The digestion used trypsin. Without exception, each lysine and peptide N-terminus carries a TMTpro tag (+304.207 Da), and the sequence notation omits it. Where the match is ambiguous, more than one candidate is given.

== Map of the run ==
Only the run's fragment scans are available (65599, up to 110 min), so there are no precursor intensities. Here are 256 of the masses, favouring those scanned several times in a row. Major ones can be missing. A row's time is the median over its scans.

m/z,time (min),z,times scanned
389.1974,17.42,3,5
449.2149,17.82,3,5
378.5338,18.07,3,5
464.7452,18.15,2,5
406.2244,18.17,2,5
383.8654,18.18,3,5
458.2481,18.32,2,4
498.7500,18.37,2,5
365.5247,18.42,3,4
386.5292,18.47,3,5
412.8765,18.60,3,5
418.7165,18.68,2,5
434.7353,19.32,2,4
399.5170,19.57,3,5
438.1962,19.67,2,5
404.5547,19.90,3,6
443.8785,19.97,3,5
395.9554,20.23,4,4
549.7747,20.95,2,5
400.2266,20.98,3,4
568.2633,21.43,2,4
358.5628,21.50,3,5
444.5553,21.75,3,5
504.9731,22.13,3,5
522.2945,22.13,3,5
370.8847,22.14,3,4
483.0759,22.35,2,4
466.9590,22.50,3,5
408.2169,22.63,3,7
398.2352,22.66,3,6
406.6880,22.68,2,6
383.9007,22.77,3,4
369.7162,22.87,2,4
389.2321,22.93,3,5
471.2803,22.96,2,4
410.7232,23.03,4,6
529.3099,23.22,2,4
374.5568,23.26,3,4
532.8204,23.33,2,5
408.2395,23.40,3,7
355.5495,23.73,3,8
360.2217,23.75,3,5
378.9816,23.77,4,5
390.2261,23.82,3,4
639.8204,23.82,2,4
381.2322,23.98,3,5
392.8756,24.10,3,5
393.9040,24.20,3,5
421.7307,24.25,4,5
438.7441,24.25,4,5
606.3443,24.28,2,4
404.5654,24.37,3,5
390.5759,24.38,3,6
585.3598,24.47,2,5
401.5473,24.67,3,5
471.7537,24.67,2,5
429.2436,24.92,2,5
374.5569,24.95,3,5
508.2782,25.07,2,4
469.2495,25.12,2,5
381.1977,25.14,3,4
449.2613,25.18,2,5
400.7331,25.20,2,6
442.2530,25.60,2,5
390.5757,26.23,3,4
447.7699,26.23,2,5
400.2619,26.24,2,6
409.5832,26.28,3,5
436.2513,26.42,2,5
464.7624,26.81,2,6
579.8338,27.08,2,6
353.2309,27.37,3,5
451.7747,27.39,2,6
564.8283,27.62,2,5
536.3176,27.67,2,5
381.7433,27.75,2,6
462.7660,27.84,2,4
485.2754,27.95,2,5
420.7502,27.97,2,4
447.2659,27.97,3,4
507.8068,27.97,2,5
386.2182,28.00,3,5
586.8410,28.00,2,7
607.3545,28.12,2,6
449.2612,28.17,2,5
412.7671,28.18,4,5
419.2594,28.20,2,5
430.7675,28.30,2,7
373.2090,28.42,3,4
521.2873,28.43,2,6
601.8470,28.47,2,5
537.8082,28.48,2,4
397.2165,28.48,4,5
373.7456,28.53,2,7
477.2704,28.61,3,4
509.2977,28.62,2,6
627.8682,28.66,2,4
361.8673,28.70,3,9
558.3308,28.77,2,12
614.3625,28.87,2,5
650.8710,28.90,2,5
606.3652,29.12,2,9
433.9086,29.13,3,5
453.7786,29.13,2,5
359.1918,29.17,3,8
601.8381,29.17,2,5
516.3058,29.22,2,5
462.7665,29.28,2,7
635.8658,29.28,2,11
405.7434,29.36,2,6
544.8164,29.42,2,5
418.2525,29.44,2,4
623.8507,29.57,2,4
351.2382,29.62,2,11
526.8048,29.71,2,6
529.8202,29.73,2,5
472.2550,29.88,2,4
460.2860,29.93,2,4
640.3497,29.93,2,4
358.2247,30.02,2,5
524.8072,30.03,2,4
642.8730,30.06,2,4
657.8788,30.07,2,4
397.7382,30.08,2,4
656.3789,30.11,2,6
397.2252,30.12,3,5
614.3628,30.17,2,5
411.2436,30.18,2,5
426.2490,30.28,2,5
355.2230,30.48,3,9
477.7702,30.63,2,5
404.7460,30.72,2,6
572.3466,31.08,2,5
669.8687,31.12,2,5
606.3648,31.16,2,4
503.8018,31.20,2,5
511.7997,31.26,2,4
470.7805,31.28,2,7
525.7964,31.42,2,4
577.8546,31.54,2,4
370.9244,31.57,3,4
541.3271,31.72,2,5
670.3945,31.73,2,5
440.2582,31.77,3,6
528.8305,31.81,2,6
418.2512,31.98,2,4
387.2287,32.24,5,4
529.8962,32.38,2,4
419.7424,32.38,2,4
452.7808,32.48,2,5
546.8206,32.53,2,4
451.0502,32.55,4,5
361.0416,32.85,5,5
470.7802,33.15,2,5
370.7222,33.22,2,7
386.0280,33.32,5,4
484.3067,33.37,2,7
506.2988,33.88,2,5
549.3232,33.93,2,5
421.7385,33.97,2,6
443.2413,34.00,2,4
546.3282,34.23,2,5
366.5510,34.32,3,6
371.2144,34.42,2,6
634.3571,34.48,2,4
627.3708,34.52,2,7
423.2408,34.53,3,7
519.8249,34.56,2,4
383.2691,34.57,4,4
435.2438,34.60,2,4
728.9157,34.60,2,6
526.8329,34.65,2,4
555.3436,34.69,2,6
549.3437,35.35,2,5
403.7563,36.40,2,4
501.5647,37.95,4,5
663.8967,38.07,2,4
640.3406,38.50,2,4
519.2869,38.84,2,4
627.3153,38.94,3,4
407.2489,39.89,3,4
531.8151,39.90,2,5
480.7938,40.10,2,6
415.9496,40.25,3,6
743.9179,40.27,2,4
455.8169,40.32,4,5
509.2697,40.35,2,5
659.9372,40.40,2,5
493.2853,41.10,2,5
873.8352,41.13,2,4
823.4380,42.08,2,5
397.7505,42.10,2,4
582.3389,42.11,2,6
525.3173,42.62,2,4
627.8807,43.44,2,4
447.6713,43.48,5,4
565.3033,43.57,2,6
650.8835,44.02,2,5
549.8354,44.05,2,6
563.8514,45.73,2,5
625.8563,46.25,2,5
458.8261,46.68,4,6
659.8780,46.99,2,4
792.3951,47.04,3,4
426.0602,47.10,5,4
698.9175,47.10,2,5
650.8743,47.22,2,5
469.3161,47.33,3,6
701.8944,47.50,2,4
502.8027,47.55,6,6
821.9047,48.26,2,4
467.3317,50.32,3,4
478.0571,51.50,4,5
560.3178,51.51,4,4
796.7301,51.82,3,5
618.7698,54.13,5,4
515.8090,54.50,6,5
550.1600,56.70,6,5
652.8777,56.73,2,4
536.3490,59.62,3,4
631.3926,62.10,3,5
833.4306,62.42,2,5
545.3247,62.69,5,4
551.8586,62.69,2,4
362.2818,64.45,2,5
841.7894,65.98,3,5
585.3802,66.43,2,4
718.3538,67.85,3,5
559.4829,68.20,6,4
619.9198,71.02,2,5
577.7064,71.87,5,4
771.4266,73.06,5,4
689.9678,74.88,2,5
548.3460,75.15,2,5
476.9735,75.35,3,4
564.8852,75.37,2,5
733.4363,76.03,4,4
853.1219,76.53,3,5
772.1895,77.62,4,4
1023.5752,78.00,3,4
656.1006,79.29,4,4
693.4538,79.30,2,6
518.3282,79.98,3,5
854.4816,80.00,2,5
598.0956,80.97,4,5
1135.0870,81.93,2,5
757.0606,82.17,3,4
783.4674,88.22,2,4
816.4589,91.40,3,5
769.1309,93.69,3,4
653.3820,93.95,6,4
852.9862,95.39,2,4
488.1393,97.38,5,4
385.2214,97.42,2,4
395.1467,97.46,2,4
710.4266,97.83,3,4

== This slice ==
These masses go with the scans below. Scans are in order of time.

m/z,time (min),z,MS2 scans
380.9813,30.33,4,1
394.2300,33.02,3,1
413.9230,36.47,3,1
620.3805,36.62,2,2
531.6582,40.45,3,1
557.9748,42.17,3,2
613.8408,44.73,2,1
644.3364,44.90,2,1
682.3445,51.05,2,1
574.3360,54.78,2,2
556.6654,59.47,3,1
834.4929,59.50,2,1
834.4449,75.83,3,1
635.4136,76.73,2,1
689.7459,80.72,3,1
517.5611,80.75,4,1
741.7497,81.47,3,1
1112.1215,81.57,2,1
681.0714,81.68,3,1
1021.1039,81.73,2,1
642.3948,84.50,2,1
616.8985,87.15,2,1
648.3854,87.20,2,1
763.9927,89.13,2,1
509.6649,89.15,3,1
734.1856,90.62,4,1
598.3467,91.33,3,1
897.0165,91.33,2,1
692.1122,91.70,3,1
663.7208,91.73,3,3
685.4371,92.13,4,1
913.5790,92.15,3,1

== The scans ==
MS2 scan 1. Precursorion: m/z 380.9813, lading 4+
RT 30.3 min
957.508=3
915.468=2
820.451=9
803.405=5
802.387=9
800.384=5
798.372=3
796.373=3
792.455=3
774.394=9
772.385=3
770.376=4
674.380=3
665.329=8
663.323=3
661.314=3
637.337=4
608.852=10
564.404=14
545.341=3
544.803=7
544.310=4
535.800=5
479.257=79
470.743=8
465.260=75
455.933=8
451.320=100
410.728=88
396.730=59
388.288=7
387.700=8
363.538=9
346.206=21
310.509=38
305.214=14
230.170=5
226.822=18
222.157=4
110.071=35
Matched peaks:
m/z 451.320: y1
m/z 410.728: b4++
m/z 479.257: b5++
m/z 110.071: imm H
m/z 346.206: b3++
m/z 564.404: y2
m/z 305.214: cleaved tag
m/z 820.451: b4
m/z 470.743: b5-NH3++
m/z 535.800: b6++
m/z 792.455: a4
m/z 674.380: b3-NH3
m/z 957.508: b5
m/z 545.341: b2-NH3
Best match: RTEEHIK [likely, 80%]

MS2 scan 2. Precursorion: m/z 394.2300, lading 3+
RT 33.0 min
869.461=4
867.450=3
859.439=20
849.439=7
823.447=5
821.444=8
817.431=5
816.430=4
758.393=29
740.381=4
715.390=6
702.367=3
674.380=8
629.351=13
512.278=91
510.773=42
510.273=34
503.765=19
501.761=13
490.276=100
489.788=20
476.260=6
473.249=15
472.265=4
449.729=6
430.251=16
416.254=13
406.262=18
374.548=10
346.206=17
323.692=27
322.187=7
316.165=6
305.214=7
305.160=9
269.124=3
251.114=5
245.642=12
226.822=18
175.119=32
Matched peaks:
m/z 490.276: y4
m/z 175.119: y1
m/z 758.393: y6-NH3
m/z 323.692: y5++
m/z 406.262: b1
m/z 346.206: b3++
m/z 430.251: b5++
m/z 473.249: y4-NH3
m/z 629.351: y5-NH3
m/z 245.642: y4++
m/z 305.160: y2-NH3
m/z 674.380: b3-NH3
m/z 322.187: y2
m/z 305.214: cleaved tag
m/z 316.165: int(PAF)
m/z 472.265: y4-H2O
Best match: TERPAFR [near certain, 98%]

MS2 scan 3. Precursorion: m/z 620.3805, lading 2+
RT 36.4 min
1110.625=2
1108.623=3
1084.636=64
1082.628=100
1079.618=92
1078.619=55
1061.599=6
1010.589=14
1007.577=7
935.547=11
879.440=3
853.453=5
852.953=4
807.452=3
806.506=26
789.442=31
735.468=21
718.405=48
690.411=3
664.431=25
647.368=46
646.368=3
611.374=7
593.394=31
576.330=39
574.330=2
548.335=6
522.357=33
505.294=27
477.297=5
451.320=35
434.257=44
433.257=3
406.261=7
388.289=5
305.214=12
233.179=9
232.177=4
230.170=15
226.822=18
Matched peaks:
m/z 718.405: b5
m/z 647.368: b4
m/z 434.257: b1
m/z 576.330: b3
m/z 451.320: y1
m/z 522.357: y2
m/z 789.442: b6
m/z 593.394: y3
m/z 505.294: b2
m/z 806.506: y6
m/z 664.431: y4
m/z 735.468: y5
m/z 305.214: cleaved tag
m/z 406.261: a1
m/z 611.374: p-H2O++
m/z 548.335: a3
m/z 477.297: a2
m/z 690.411: a5
Best match: EAAAAAK [near certain, 99%]

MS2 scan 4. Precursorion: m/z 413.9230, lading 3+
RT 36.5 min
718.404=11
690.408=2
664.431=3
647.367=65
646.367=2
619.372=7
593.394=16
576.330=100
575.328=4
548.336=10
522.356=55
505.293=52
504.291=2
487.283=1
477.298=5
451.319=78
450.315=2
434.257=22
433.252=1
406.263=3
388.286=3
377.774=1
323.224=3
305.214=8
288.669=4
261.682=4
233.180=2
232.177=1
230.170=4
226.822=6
The same neutral mass as scan 3, in a different charge state and at about the same time. Recurring here: scan 3's b2, b3, b4, b5, y1, y2, y3 and y4.
Matched peaks:
m/z 576.330: b3
m/z 451.319: y1
m/z 647.367: b4
m/z 522.356: y2
m/z 505.293: b2
m/z 434.257: b1
m/z 593.394: y3
m/z 718.404: b5
m/z 548.336: a3
m/z 305.214: cleaved tag
m/z 619.372: a4
m/z 477.298: a2
m/z 261.682: y2++
m/z 664.431: y4
m/z 406.263: a1
m/z 690.408: a5
m/z 487.283: b2-H2O
Best match: EAAAAAK [near certain, 99%]

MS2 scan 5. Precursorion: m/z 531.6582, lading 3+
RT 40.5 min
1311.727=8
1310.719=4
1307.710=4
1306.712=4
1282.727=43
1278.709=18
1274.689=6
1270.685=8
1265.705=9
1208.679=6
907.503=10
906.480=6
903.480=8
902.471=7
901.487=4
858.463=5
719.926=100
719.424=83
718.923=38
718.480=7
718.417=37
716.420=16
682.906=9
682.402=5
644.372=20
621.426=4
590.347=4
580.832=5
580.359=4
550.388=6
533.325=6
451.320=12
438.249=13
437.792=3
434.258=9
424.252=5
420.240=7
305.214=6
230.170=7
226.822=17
Matched peaks:
m/z 438.249: b5++
m/z 451.320: y1
m/z 434.258: b1
m/z 718.480: y4
m/z 305.214: cleaved tag
m/z 550.388: y2
m/z 533.325: b2
m/z 858.463: b5-NH3
m/z 580.359: y8++
m/z 590.347: b3
m/z 621.426: y3
m/z 437.792: y5++
Best match: EVGERPAVK [very likely, 90%]

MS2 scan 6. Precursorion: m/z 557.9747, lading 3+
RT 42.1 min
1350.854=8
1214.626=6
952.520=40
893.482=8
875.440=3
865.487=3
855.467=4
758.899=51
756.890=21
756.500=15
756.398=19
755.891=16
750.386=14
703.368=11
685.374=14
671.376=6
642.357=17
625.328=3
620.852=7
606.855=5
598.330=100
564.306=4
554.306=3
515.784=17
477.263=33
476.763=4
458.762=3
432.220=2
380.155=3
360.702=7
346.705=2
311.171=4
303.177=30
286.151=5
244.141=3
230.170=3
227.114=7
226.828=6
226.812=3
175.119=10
Matched peaks:
m/z 598.330: y10++
m/z 952.520: y8
m/z 477.263: b2
m/z 303.177: y2
m/z 756.398: y6
m/z 642.357: y5
m/z 515.784: b7++
m/z 685.374: b10++
m/z 703.368: b4-NH3
m/z 175.119: y1
m/z 620.852: b9++
m/z 360.702: b4++
m/z 286.151: y2-NH3
m/z 311.171: int(PVN)
m/z 476.763: y8++
m/z 855.467: y7
m/z 625.328: y5-NH3
m/z 244.141: int(SR)
m/z 458.762: b6++
m/z 432.220: y3
Best match: GDSRPVNPLEQR [near certain, 99%]

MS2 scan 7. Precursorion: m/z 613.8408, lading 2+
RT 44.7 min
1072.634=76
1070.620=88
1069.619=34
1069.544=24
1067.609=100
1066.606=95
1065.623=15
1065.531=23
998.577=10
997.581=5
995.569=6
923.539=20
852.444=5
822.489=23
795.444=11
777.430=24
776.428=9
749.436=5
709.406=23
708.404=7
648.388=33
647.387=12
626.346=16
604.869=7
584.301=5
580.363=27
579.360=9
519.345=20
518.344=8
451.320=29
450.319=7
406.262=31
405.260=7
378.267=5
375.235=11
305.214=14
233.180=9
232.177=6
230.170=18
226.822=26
Matched peaks:
m/z 626.346: b3
m/z 305.214: cleaved tag
m/z 375.235: y3
m/z 852.444: b5
m/z 584.301: y5-NH3
Best match: GYTPESIR [very likely, 90%]

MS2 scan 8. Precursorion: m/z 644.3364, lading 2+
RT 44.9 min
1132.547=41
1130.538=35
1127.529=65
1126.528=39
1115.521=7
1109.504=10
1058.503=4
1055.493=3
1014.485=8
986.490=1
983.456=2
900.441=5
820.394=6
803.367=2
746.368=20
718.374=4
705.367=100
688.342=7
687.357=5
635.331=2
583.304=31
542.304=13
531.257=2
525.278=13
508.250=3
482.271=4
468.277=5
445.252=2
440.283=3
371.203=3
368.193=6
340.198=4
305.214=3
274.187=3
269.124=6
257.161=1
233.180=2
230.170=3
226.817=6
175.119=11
Matched peaks:
m/z 705.367: y6
m/z 583.304: b2
m/z 746.368: b3
m/z 542.304: y5
m/z 525.278: y5-NH3
m/z 175.119: y1
m/z 1014.485: b6
m/z 688.342: y6-NH3
m/z 368.193: int(PGNV)
m/z 269.124: int(PGN)
m/z 820.394: y7
m/z 468.277: b1
m/z 900.441: b5
m/z 718.374: a3
m/z 371.203: y3-NH3
m/z 274.187: y2
m/z 305.214: cleaved tag
m/z 440.283: a1
m/z 635.331: p-H2O++
m/z 803.367: y7-NH3
m/z 445.252: y4
m/z 986.490: a6
m/z 257.161: y2-NH3
Best match: YDYPGNVR [near certain, 99%]

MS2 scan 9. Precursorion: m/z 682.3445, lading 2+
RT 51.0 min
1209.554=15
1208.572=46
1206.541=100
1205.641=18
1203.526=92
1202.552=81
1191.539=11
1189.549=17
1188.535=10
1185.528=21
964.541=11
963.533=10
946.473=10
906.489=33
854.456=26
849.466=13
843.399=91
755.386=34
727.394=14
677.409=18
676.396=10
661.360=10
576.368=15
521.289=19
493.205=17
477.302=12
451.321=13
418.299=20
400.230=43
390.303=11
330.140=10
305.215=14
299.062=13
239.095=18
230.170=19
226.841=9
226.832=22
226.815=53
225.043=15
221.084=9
Matched peaks:
m/z 843.399: y7
m/z 755.386: b4
m/z 854.456: b5
m/z 521.289: b2
m/z 493.205: y4-NH3
m/z 305.215: cleaved tag
m/z 727.394: a4
m/z 330.140: y3-NH3
Best match: TDSFVYGDR [near certain, 98%]

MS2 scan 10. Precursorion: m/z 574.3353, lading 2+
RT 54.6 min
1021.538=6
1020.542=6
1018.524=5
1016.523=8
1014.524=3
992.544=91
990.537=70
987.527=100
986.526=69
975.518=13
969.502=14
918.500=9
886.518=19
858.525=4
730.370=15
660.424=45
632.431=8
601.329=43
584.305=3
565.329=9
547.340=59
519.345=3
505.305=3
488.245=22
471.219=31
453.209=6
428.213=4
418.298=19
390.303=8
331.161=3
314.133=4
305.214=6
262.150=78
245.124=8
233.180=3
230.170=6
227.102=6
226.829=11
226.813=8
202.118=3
Matched peaks:
m/z 262.150: y2
m/z 547.340: b2
m/z 660.424: b3
m/z 601.329: y5
m/z 471.219: y4-NH3
m/z 488.245: y4
m/z 886.518: b5
m/z 418.298: b1
m/z 730.370: y6
m/z 565.329: p-H2O++
m/z 245.124: y2-NH3
m/z 390.303: a1
m/z 632.431: a3
m/z 305.214: cleaved tag
m/z 227.102: int(PE)
m/z 314.133: int(PES)
m/z 858.525: a5
m/z 519.345: a2
m/z 584.305: y5-NH3
Best match: IEIPESR [very likely, 85%]

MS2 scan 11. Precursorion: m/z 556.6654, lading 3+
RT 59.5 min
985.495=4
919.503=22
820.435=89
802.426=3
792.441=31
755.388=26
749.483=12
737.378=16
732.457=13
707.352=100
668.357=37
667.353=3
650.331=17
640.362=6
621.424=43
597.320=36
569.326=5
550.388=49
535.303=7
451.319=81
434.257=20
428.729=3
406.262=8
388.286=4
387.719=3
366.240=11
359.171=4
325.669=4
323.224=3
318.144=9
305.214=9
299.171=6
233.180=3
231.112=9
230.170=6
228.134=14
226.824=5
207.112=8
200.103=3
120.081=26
Matched peaks:
m/z 707.352: b4
m/z 820.435: b5
m/z 451.319: y1
m/z 550.388: y2
m/z 621.424: y3
m/z 792.441: a5
m/z 919.503: b6
m/z 650.331: b3
m/z 228.134: int(VQ)
m/z 732.457: y4-NH3
m/z 749.483: y4
m/z 305.214: cleaved tag
m/z 406.262: b1
m/z 535.303: b2
m/z 299.171: int(VQA)
m/z 200.103: int(QA)
m/z 802.426: b5-H2O
Best match: TEDGIVQAVK [near certain, 99%]

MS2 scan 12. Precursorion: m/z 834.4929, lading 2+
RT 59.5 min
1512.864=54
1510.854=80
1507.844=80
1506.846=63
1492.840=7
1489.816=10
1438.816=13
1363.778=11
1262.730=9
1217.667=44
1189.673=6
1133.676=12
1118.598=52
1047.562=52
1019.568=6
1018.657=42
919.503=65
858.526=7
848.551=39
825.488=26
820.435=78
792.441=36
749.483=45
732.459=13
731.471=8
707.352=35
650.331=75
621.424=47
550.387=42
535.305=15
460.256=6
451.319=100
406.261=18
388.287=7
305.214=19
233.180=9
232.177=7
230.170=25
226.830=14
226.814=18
Same neutral mass as scan 11, in a different charge state and at about the same time. The peaks in common include that scan's b3, b4, b5, b6, y1, y2, y3 and y4.
Matched peaks:
m/z 451.319: y1
m/z 820.435: b5
m/z 650.331: b3
m/z 919.503: b6
m/z 1118.598: b8
m/z 1047.562: b7
m/z 621.424: y3
m/z 749.483: y4
m/z 1217.667: b9
m/z 1018.657: y7
m/z 550.387: y2
m/z 848.551: y5
m/z 792.441: a5
m/z 707.352: b4
m/z 825.488: p-H2O++
m/z 305.214: cleaved tag
m/z 406.261: b1
m/z 535.305: b2
m/z 732.459: y4-NH3
m/z 1133.676: y8
m/z 1262.730: y9
m/z 731.471: y4-H2O
m/z 1189.673: a9
m/z 1019.568: a7
Best match: TEDGIVQAVK [near certain, 99%]

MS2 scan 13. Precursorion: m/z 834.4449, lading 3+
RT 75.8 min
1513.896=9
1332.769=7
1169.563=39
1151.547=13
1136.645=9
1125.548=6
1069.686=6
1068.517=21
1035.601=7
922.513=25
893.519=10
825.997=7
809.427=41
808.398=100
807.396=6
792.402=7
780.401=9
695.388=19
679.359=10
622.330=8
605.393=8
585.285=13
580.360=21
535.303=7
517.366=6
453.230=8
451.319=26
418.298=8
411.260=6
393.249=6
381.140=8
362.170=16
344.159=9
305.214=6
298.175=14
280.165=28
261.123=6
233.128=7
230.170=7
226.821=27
Matched peaks:
m/z 808.398: b5
m/z 809.427: y4
m/z 1169.563: b8
m/z 280.165: int(TPV-H2O)
m/z 451.319: y1
m/z 922.513: y5
m/z 1068.517: b7
m/z 580.360: y2
m/z 695.388: y3
m/z 362.170: int(PYT)
m/z 298.175: int(TPV)
m/z 1151.547: b8-H2O
m/z 679.359: b4
m/z 1136.645: y7
m/z 780.401: a5
m/z 344.159: int(PYT-H2O)
m/z 622.330: b3
m/z 1035.601: y6
m/z 1332.769: y9
m/z 233.128: int(PY-CO)
m/z 792.402: y4-NH3
m/z 535.303: b2
m/z 411.260: int(PVTL)
m/z 261.123: int(PY)
m/z 305.214: cleaved tag
Best match: TESGEPYTPVTLLNDEK [near certain, 99%]

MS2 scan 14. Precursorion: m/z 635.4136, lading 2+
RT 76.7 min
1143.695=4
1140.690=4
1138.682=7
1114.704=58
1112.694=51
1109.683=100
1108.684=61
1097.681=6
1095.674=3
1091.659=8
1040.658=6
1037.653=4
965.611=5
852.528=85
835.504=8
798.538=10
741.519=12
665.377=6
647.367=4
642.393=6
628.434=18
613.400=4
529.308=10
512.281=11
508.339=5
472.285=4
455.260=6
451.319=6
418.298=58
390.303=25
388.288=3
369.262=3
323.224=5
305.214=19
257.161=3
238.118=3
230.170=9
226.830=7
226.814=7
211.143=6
Matched peaks:
m/z 852.528: y8
m/z 418.298: b1
m/z 390.303: a1
m/z 305.214: cleaved tag
m/z 628.434: b3
m/z 741.519: b4
m/z 512.281: y5-NH3
m/z 798.538: b5
m/z 529.308: y5
m/z 835.504: y8-NH3
m/z 642.393: y6
m/z 455.260: y4-NH3
m/z 472.285: y4
m/z 257.161: y2-NH3
Best match: LPLIGPTVR [near certain, 99%]

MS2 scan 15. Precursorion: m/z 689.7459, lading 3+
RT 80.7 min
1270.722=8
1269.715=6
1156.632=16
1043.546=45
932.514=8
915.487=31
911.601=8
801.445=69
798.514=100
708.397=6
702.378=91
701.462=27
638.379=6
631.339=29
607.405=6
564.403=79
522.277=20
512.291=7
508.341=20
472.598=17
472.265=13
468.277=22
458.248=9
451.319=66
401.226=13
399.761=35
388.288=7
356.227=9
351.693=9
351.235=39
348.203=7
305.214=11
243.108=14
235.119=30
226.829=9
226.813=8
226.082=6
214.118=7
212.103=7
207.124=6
Matched peaks:
m/z 798.514: y4
m/z 702.378: b3
m/z 564.403: y2
m/z 801.445: b4
m/z 451.319: y1
m/z 1043.546: b6
m/z 351.235: y3++
m/z 399.761: y4++
m/z 915.487: b5
m/z 235.119: int(PH)
m/z 631.339: b2
m/z 701.462: y3
m/z 468.277: b1
m/z 1156.632: b7
m/z 243.108: int(NQ)
m/z 305.214: cleaved tag
m/z 1270.722: b8 isotope
m/z 911.601: y5
m/z 214.118: int(VN)
m/z 348.203: int(IPH)
m/z 1269.715: b8
m/z 207.124: int(PH-CO)
Best match: YYAVNQIIPHLK [near certain, 99%]

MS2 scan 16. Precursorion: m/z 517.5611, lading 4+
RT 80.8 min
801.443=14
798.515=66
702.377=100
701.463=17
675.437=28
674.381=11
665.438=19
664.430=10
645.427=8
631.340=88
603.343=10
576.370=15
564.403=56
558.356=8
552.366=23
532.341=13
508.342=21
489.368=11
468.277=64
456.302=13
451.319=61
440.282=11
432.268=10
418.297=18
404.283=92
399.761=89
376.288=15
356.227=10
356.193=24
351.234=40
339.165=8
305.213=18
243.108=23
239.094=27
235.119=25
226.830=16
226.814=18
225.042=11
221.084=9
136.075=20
The same neutral mass as scan 15, in a different charge state and at about the same time. The peaks in common include scan 15's b3, b4, y1, y2, y3, y3++, y4 and y4++.
Matched peaks:
m/z 702.377: b3
m/z 399.761: y4++
m/z 631.340: b2
m/z 798.515: y4
m/z 468.277: b1
m/z 451.319: y1
m/z 564.403: y2
m/z 351.234: y3++
m/z 235.119: int(PH)
m/z 356.193: int(NQI)
m/z 243.108: int(NQ)
m/z 136.075: imm Y
m/z 305.213: cleaved tag
m/z 701.463: y3
m/z 801.443: b4
m/z 456.302: y5++
m/z 674.381: a3
m/z 440.282: a1
m/z 603.343: a2
Best match: YYAVNQIIPHLK [near certain, 99%]

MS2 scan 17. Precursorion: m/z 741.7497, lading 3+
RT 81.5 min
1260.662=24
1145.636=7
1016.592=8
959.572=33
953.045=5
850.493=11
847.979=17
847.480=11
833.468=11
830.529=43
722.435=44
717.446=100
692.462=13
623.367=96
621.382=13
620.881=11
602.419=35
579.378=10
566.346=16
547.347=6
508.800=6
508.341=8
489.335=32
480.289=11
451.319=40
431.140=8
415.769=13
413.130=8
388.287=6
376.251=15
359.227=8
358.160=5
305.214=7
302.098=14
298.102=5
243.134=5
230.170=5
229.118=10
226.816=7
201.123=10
Matched peaks:
m/z 717.446: b4
m/z 623.367: y3
m/z 722.435: y4
m/z 830.529: b5
m/z 451.319: y1
m/z 602.419: b3
m/z 959.572: b6
m/z 489.335: b2
m/z 1260.662: b9
m/z 566.346: y2
m/z 376.251: b1
m/z 302.098: int(GED)
m/z 833.468: y5-NH3
m/z 850.493: y5
m/z 201.123: int(ID-CO)
m/z 229.118: int(ID)
m/z 1016.592: b7
m/z 431.140: int(EGED)
m/z 305.214: cleaved tag
m/z 1145.636: b8
m/z 243.134: int(LE)
m/z 358.160: int(DLE)
Best match: ALIDLEGEDLQVGDK [near certain, 99%]

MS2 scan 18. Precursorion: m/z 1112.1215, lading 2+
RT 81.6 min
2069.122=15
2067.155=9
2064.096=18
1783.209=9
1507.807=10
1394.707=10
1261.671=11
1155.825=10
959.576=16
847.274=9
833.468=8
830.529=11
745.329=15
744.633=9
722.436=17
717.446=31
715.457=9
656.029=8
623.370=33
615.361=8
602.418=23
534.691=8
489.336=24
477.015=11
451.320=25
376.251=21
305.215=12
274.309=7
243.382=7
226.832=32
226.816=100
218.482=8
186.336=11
The same neutral mass as scan 17, at another charge and at about the same time. Shared peaks include scan 17's b2, b3, b4, b5, b6, y1, y3 and y4.
Matched peaks:
m/z 623.370: y3
m/z 717.446: b4
m/z 451.320: y1
m/z 489.336: b2
m/z 602.418: b3
m/z 376.251: b1
m/z 722.436: y4
m/z 959.576: b6
m/z 305.215: cleaved tag
m/z 830.529: b5
m/z 833.468: y5-NH3
Best match: ALIDLEGEDLQVGDK [near certain, 99%]

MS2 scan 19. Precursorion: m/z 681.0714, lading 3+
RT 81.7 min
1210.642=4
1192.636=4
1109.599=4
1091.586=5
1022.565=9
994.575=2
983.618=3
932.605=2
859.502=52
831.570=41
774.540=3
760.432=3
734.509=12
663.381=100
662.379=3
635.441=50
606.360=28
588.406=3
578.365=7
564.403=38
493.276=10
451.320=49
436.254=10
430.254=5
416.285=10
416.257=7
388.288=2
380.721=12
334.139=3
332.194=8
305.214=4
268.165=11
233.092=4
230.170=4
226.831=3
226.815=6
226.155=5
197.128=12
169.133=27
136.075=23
Matched peaks:
m/z 663.381: b4
m/z 859.502: b6
m/z 635.441: y3
m/z 451.320: y1
m/z 564.403: y2
m/z 606.360: b3
m/z 169.133: int(PV-CO)
m/z 136.075: imm Y
m/z 197.128: int(PV)
m/z 734.509: y4
m/z 268.165: int(LGP)
m/z 493.276: b2
m/z 416.285: y5++
m/z 436.254: b1
m/z 1022.565: b7
m/z 578.365: a3
m/z 1091.586: b8-H2O
m/z 1109.599: b8
m/z 1192.636: b9-H2O
m/z 305.214: cleaved tag
m/z 1210.642: b9
m/z 760.432: b5
m/z 932.605: y6
m/z 994.575: a7
Best match: MGLGPVYSTPVALK [near certain, 99%]

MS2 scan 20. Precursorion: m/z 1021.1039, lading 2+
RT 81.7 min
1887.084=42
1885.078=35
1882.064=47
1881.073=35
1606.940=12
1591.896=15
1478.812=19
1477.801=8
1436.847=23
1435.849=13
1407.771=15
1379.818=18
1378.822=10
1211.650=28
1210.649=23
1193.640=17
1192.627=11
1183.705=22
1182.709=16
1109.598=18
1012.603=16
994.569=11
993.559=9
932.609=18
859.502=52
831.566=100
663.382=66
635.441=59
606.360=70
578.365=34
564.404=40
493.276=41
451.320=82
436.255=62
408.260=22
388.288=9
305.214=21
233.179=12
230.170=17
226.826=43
Same neutral mass as scan 19, in a different charge state and at about the same time. The peaks in common include scan 19's b4, b6, b8, b9, y1, y2, y3 and y6.
Matched peaks:
m/z 831.566: y5
m/z 451.320: y1
m/z 606.360: b3
m/z 663.382: b4
m/z 436.255: b1
m/z 635.441: y3
m/z 859.502: b6
m/z 493.276: b2
m/z 564.404: y2
m/z 578.365: a3
m/z 1211.650: b9 isotope
m/z 1210.649: b9
m/z 1183.705: y8 isotope
m/z 408.260: a1
m/z 305.214: cleaved tag
m/z 932.609: y6
m/z 1109.598: b8
m/z 1182.709: y8
m/z 1435.849: y11
m/z 1192.627: b9-H2O
m/z 1378.822: y10
m/z 1477.801: b12
Best match: MGLGPVYSTPVALK [near certain, 99%]

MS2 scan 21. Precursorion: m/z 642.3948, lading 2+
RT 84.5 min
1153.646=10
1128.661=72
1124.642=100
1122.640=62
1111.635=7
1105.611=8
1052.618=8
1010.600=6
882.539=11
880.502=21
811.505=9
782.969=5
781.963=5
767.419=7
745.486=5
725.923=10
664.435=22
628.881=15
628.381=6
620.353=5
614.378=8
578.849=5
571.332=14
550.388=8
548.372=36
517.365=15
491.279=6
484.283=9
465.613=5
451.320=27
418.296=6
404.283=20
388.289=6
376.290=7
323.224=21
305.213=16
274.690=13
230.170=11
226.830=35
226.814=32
Matched peaks:
m/z 664.435: b3
m/z 880.502: y7
m/z 404.283: b1
m/z 305.213: cleaved tag
m/z 517.365: b2
m/z 882.539: b5
m/z 811.505: b4
m/z 767.419: y6
m/z 376.290: a1
m/z 1010.600: b6
m/z 620.353: y5
Best match: VLFFAQVR [very likely, 90%]

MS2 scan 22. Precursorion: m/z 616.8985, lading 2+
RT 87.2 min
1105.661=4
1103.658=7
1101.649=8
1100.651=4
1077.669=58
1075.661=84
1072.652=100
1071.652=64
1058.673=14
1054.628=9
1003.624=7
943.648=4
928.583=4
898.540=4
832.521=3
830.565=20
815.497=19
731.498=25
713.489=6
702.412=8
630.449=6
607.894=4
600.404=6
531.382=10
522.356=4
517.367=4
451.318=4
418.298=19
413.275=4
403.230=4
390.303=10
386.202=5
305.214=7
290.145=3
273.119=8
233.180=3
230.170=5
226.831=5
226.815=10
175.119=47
Matched peaks:
m/z 175.119: y1
m/z 731.498: b4
m/z 830.565: b5
m/z 418.298: b1
m/z 815.497: y7
m/z 1058.673: b7
m/z 531.382: b2
m/z 390.303: a1
m/z 702.412: y6
m/z 273.119: y2-NH3
m/z 305.214: cleaved tag
m/z 713.489: b4-H2O
m/z 600.404: b3-H2O
m/z 386.202: y3-NH3
m/z 607.894: p-H2O++
m/z 413.275: int(LSLV)
m/z 403.230: y3
m/z 943.648: b6
m/z 290.145: y2
Best match: ILSLVIDR [near certain, 99%]

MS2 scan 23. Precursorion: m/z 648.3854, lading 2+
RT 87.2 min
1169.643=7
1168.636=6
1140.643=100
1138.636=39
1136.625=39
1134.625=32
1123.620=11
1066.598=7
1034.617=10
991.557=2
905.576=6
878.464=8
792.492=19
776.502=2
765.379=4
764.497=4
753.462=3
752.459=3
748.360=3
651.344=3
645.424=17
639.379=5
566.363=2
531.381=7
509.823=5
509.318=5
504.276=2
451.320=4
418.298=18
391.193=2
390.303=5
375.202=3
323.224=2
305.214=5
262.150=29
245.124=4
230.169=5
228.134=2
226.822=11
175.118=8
Matched peaks:
m/z 262.150: y2
m/z 792.492: b4
m/z 418.298: b1
m/z 645.424: b3
m/z 1034.617: b6
m/z 878.464: y7
m/z 175.118: y1
m/z 531.381: b2
m/z 905.576: b5
m/z 390.303: a1
m/z 639.379: p-H2O++
m/z 305.214: cleaved tag
m/z 765.379: y6
m/z 245.124: y2-NH3
m/z 764.497: a4
m/z 748.360: y6-NH3
m/z 375.202: int(LNF)
m/z 651.344: y5
m/z 391.193: y3
m/z 504.276: y4
Best match: LLNFLESR [near certain, 99%]

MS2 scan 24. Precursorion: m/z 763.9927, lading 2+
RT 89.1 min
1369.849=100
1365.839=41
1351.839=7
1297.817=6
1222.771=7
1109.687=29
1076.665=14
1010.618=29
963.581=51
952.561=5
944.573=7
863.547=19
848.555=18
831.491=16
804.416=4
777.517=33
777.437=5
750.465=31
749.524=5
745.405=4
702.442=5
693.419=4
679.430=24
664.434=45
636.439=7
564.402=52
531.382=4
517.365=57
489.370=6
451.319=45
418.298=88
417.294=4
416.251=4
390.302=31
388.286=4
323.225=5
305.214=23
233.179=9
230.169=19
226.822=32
Matched peaks:
m/z 418.298: b1
m/z 517.365: b2
m/z 564.402: y2
m/z 963.581: b6
m/z 451.319: y1
m/z 664.434: b3
m/z 777.517: b4
m/z 390.302: a1
m/z 750.465: y4
m/z 1010.618: y6
m/z 1109.687: y7
m/z 679.430: y3
m/z 305.214: cleaved tag
m/z 863.547: y5
m/z 848.555: b5
m/z 1076.665: b7
m/z 636.439: a3
m/z 489.370: a2
m/z 749.524: a4
Best match: IVFLADLK [near certain, 99%]

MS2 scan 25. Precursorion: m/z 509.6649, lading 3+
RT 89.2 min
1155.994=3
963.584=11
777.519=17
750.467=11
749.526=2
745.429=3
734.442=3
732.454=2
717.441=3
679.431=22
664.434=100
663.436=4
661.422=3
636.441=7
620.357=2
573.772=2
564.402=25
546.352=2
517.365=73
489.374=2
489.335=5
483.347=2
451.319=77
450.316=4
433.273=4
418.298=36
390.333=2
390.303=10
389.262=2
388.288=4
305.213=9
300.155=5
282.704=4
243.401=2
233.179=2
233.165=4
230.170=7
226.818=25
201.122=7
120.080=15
Same neutral mass as scan 24, at another charge and at about the same time. Shared peaks include that scan's b2, b3, b4, b6, y1, y2, y3 and y4.
Matched peaks:
m/z 664.434: b3
m/z 451.319: y1
m/z 517.365: b2
m/z 418.298: b1
m/z 564.402: y2
m/z 679.431: y3
m/z 777.519: b4
m/z 120.080: imm F
m/z 750.467: y4
m/z 963.584: b6
m/z 390.303: a1
m/z 305.213: cleaved tag
m/z 636.441: a3
m/z 300.155: int(LAD)
m/z 282.704: y2++
m/z 661.422: y3-H2O
m/z 489.374: a2
m/z 749.526: a4
m/z 732.454: y4-H2O
Best match: IVFLADLK [near certain, 99%]

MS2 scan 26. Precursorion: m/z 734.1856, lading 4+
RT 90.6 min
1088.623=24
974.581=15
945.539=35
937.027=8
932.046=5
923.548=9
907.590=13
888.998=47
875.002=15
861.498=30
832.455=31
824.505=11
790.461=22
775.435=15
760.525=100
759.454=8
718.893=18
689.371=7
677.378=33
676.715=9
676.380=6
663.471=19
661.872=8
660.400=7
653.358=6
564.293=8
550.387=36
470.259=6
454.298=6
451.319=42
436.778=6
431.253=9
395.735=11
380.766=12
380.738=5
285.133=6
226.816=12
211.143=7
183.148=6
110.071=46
Matched peaks:
m/z 760.525: y4
m/z 888.998: b15++
m/z 110.071: imm H
m/z 451.319: y1
m/z 550.387: y2
m/z 945.539: b16++
m/z 677.378: b4
m/z 832.455: b14++
m/z 861.498: b6
m/z 1088.623: b8
m/z 790.461: b5
m/z 663.471: y3
m/z 718.893: b11++
m/z 775.435: b12++
m/z 974.581: b7
m/z 907.590: y5
m/z 380.766: y4++
m/z 923.548: y14++
m/z 676.715: b17+++ isotope
m/z 564.293: b3
m/z 661.872: b10++
m/z 937.027: b16-NH3++
m/z 211.143: int(PL)
m/z 454.298: y5++
m/z 676.380: b17+++
m/z 285.133: int(HF)
m/z 183.148: int(PL-CO)
m/z 653.358: b10-NH3++
Best match: DGSLLALNPHNLGGLLHFPLVK [near certain, 99%]

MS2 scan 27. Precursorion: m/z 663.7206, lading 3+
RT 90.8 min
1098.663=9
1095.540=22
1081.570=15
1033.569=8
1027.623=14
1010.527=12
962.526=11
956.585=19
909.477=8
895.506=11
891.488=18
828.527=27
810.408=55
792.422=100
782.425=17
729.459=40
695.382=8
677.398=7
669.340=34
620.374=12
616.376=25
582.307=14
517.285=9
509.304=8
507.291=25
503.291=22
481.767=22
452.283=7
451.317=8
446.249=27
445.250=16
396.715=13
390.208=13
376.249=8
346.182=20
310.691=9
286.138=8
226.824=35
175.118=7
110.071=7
Matched peaks:
m/z 792.422: b5
m/z 729.459: y6
m/z 828.527: y7
m/z 616.376: y5
m/z 507.291: b2
m/z 503.291: y4
m/z 956.585: y8
m/z 891.488: b6
m/z 1027.623: y9
m/z 390.208: y3
m/z 620.374: b3
m/z 962.526: b7
m/z 1098.663: y10
m/z 286.138: int(LGD)
m/z 376.249: b1
m/z 1033.569: b8
m/z 677.398: b4
m/z 175.118: y1
Best match: AMLGDVAAQVLLLQSR [near certain, 99%]
Further peaks fit a co-eluting peptide: FGWDVADLLSHVGGGR, charge 3, m/z 664.02; its peaks: y4 346.182, y5 445.250, b2 509.304, y6 582.307, y7 669.340, b3 695.382, y8 782.425, b4 810.408, y9 895.506, b5 909.477, y11 1081.570, b7 1095.540

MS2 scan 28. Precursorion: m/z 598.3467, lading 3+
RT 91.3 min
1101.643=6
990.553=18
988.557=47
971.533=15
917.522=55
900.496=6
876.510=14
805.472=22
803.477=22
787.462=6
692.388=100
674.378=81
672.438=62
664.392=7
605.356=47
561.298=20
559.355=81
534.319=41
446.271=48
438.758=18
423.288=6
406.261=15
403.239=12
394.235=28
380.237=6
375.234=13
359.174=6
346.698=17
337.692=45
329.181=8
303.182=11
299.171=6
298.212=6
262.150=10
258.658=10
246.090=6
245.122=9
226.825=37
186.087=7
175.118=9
Matched peaks:
m/z 692.388: b4
m/z 559.355: y5
m/z 674.378: b4-H2O
m/z 672.438: y6
m/z 917.522: y8
m/z 446.271: y4
m/z 988.557: y9
m/z 605.356: b3
m/z 534.319: b2
m/z 805.472: b5
m/z 803.477: y7
m/z 990.553: b7
m/z 406.261: b1
m/z 971.533: y9-NH3
m/z 876.510: b6
m/z 375.234: y3
m/z 262.150: y2
m/z 245.122: y2-NH3
m/z 175.118: y1
m/z 186.087: int(AN)
m/z 664.392: a4
m/z 1101.643: y10
m/z 900.496: y8-NH3
m/z 359.174: int(NML)
m/z 299.171: int(IAN)
m/z 246.090: int(NM)
m/z 787.462: b5-H2O
m/z 298.212: int(LLA)
Best match: TQASIANMLLALSR [near certain, 99%]

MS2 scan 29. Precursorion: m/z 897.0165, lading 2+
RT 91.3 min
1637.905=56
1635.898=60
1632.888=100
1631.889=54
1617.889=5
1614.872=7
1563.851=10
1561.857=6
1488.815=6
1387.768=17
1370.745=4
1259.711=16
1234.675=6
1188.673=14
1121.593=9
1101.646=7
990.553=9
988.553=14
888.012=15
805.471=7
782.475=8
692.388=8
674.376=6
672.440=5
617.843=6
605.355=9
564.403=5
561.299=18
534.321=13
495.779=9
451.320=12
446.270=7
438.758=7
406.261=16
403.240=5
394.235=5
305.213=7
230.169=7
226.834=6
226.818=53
The same neutral mass as scan 28, at another charge and at about the same time. The peaks in common include that scan's b3, b4, b5, b7, y4, y6, y9 and y10.
Matched peaks:
m/z 1387.768: y13
m/z 406.261: b1
m/z 1259.711: y12
m/z 888.012: p-H2O++
m/z 1188.673: y11
m/z 988.553: y9
m/z 534.321: b2
m/z 605.355: b3
m/z 990.553: b7
m/z 1121.593: b8
m/z 692.388: b4
m/z 305.213: cleaved tag
m/z 446.270: y4
m/z 805.471: b5
m/z 1101.646: y10
m/z 674.376: b4-H2O
m/z 1234.675: b9
m/z 672.440: y6
m/z 1370.745: y13-NH3
Best match: TQASIANMLLALSR [near certain, 99%]

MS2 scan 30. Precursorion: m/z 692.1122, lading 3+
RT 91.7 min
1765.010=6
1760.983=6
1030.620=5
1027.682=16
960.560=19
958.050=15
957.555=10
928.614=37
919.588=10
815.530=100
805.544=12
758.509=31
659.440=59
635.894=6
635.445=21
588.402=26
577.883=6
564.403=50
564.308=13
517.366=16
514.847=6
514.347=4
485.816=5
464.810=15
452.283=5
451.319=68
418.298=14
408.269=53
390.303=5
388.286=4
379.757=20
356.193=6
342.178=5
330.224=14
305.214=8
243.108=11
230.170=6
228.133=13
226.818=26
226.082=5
Matched peaks:
m/z 815.530: b6
m/z 451.319: y1
m/z 659.440: b4
m/z 564.403: y2
m/z 928.614: b7
m/z 758.509: b5
m/z 588.402: b3
m/z 635.445: y3
m/z 517.366: b2
m/z 1027.682: b8
m/z 418.298: b1
m/z 228.133: int(VQ)
m/z 805.544: y5
m/z 243.108: int(QN)
m/z 919.588: y6
m/z 305.214: cleaved tag
m/z 356.193: int(QNL)
m/z 1030.620: y7-NH3
m/z 390.303: a1
m/z 342.178: int(VQN)
Best match: IVAAVGLVQNLGALK [very likely, 90%]; VIAAVGLVQNLGALK [long shot, 10%]
More than one peptide fits the precursor and some of the fragments.

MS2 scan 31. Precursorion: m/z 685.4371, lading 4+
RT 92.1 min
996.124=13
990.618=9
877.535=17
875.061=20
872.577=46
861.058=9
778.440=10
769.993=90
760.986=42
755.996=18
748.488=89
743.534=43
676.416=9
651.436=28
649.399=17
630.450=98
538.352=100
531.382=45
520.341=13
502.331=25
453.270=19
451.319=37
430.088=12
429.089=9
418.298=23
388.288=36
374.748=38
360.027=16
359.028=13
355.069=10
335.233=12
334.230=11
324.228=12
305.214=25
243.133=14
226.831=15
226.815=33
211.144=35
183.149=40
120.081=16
Matched peaks:
m/z 538.352: y2
m/z 630.450: b3
m/z 769.993: b8++
m/z 748.488: y4
m/z 872.577: b5
m/z 531.382: b2
m/z 743.534: b4
m/z 760.986: b8-H2O++
m/z 183.149: int(PI-CO)
m/z 374.748: y4++
m/z 451.319: y1
m/z 211.144: int(PI)
m/z 651.436: y3
m/z 305.214: cleaved tag
m/z 418.298: b1
m/z 875.061: b10++
m/z 453.270: int(PIIE)
m/z 877.535: y5
m/z 120.081: imm F
m/z 243.133: int(LE)
m/z 996.124: b12++
m/z 520.341: y2-H2O
m/z 324.228: int(PII)
m/z 990.618: y6
Best match: LLVLEFSKPIIEPLSK [near certain, 99%]

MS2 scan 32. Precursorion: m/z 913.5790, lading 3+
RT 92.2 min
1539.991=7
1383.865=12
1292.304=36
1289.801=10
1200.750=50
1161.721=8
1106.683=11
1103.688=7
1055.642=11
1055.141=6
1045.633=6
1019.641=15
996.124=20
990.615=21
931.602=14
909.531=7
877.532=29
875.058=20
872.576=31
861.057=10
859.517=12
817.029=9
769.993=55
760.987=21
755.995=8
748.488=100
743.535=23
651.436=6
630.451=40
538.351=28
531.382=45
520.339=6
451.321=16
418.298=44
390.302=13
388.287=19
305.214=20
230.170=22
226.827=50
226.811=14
Same neutral mass as scan 31, in a different charge state and at about the same time. Recurring here: scan 31's b10++, b12++, y1, y2, y3, y4, y5 and y6.
Matched peaks:
m/z 748.488: y4
m/z 769.993: b8++
m/z 1200.750: y8
m/z 531.382: b2
m/z 418.298: b1
m/z 630.451: b3
m/z 872.576: b5
m/z 877.532: y5
m/z 538.351: y2
m/z 743.535: b4
m/z 990.615: y6
m/z 760.987: b8-H2O++
m/z 875.058: b10++
m/z 305.214: cleaved tag
m/z 996.124: b12++
m/z 451.321: y1
m/z 1019.641: b6
m/z 931.602: b11++
m/z 390.302: a1
m/z 859.517: y5-H2O
m/z 1055.642: y13++ isotope
m/z 1106.683: b7
m/z 817.029: y9++
m/z 1103.688: y7
m/z 1055.141: y13++
m/z 520.339: y2-H2O
m/z 651.436: y3
Best match: LLVLEFSKPIIEPLSK [near certain, 99%]

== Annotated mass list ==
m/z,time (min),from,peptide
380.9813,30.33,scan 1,RTEEHIK (uncertain)
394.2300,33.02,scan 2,TERPAFR
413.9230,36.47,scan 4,EAAAAAK
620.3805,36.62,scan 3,EAAAAAK
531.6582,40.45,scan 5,EVGERPAVK
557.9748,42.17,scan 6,GDSRPVNPLEQR
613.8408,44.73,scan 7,GYTPESIR
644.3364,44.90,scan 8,YDYPGNVR
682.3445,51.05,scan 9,TDSFVYGDR
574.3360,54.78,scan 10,IEIPESR
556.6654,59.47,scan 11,TEDGIVQAVK
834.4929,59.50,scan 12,TEDGIVQAVK
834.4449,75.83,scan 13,TESGEPYTPVTLLNDEK
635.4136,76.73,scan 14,LPLIGPTVR
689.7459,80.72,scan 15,YYAVNQIIPHLK
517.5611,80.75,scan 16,YYAVNQIIPHLK
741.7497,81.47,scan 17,ALIDLEGEDLQVGDK
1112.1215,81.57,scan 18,ALIDLEGEDLQVGDK
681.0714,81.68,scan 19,MGLGPVYSTPVALK
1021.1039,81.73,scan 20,MGLGPVYSTPVALK
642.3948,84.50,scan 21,VLFFAQVR
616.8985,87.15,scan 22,ILSLVIDR
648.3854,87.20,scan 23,LLNFLESR
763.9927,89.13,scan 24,IVFLADLK
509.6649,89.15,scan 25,IVFLADLK
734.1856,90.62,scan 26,DGSLLALNPHNLGGLLHFPLVK
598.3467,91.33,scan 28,TQASIANMLLALSR
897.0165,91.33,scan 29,TQASIANMLLALSR
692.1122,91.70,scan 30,IVAAVGLVQNLGALK
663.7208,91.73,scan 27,AMLGDVAAQVLLLQSR
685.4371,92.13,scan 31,LLVLEFSKPIIEPLSK
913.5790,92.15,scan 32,LLVLEFSKPIIEPLSK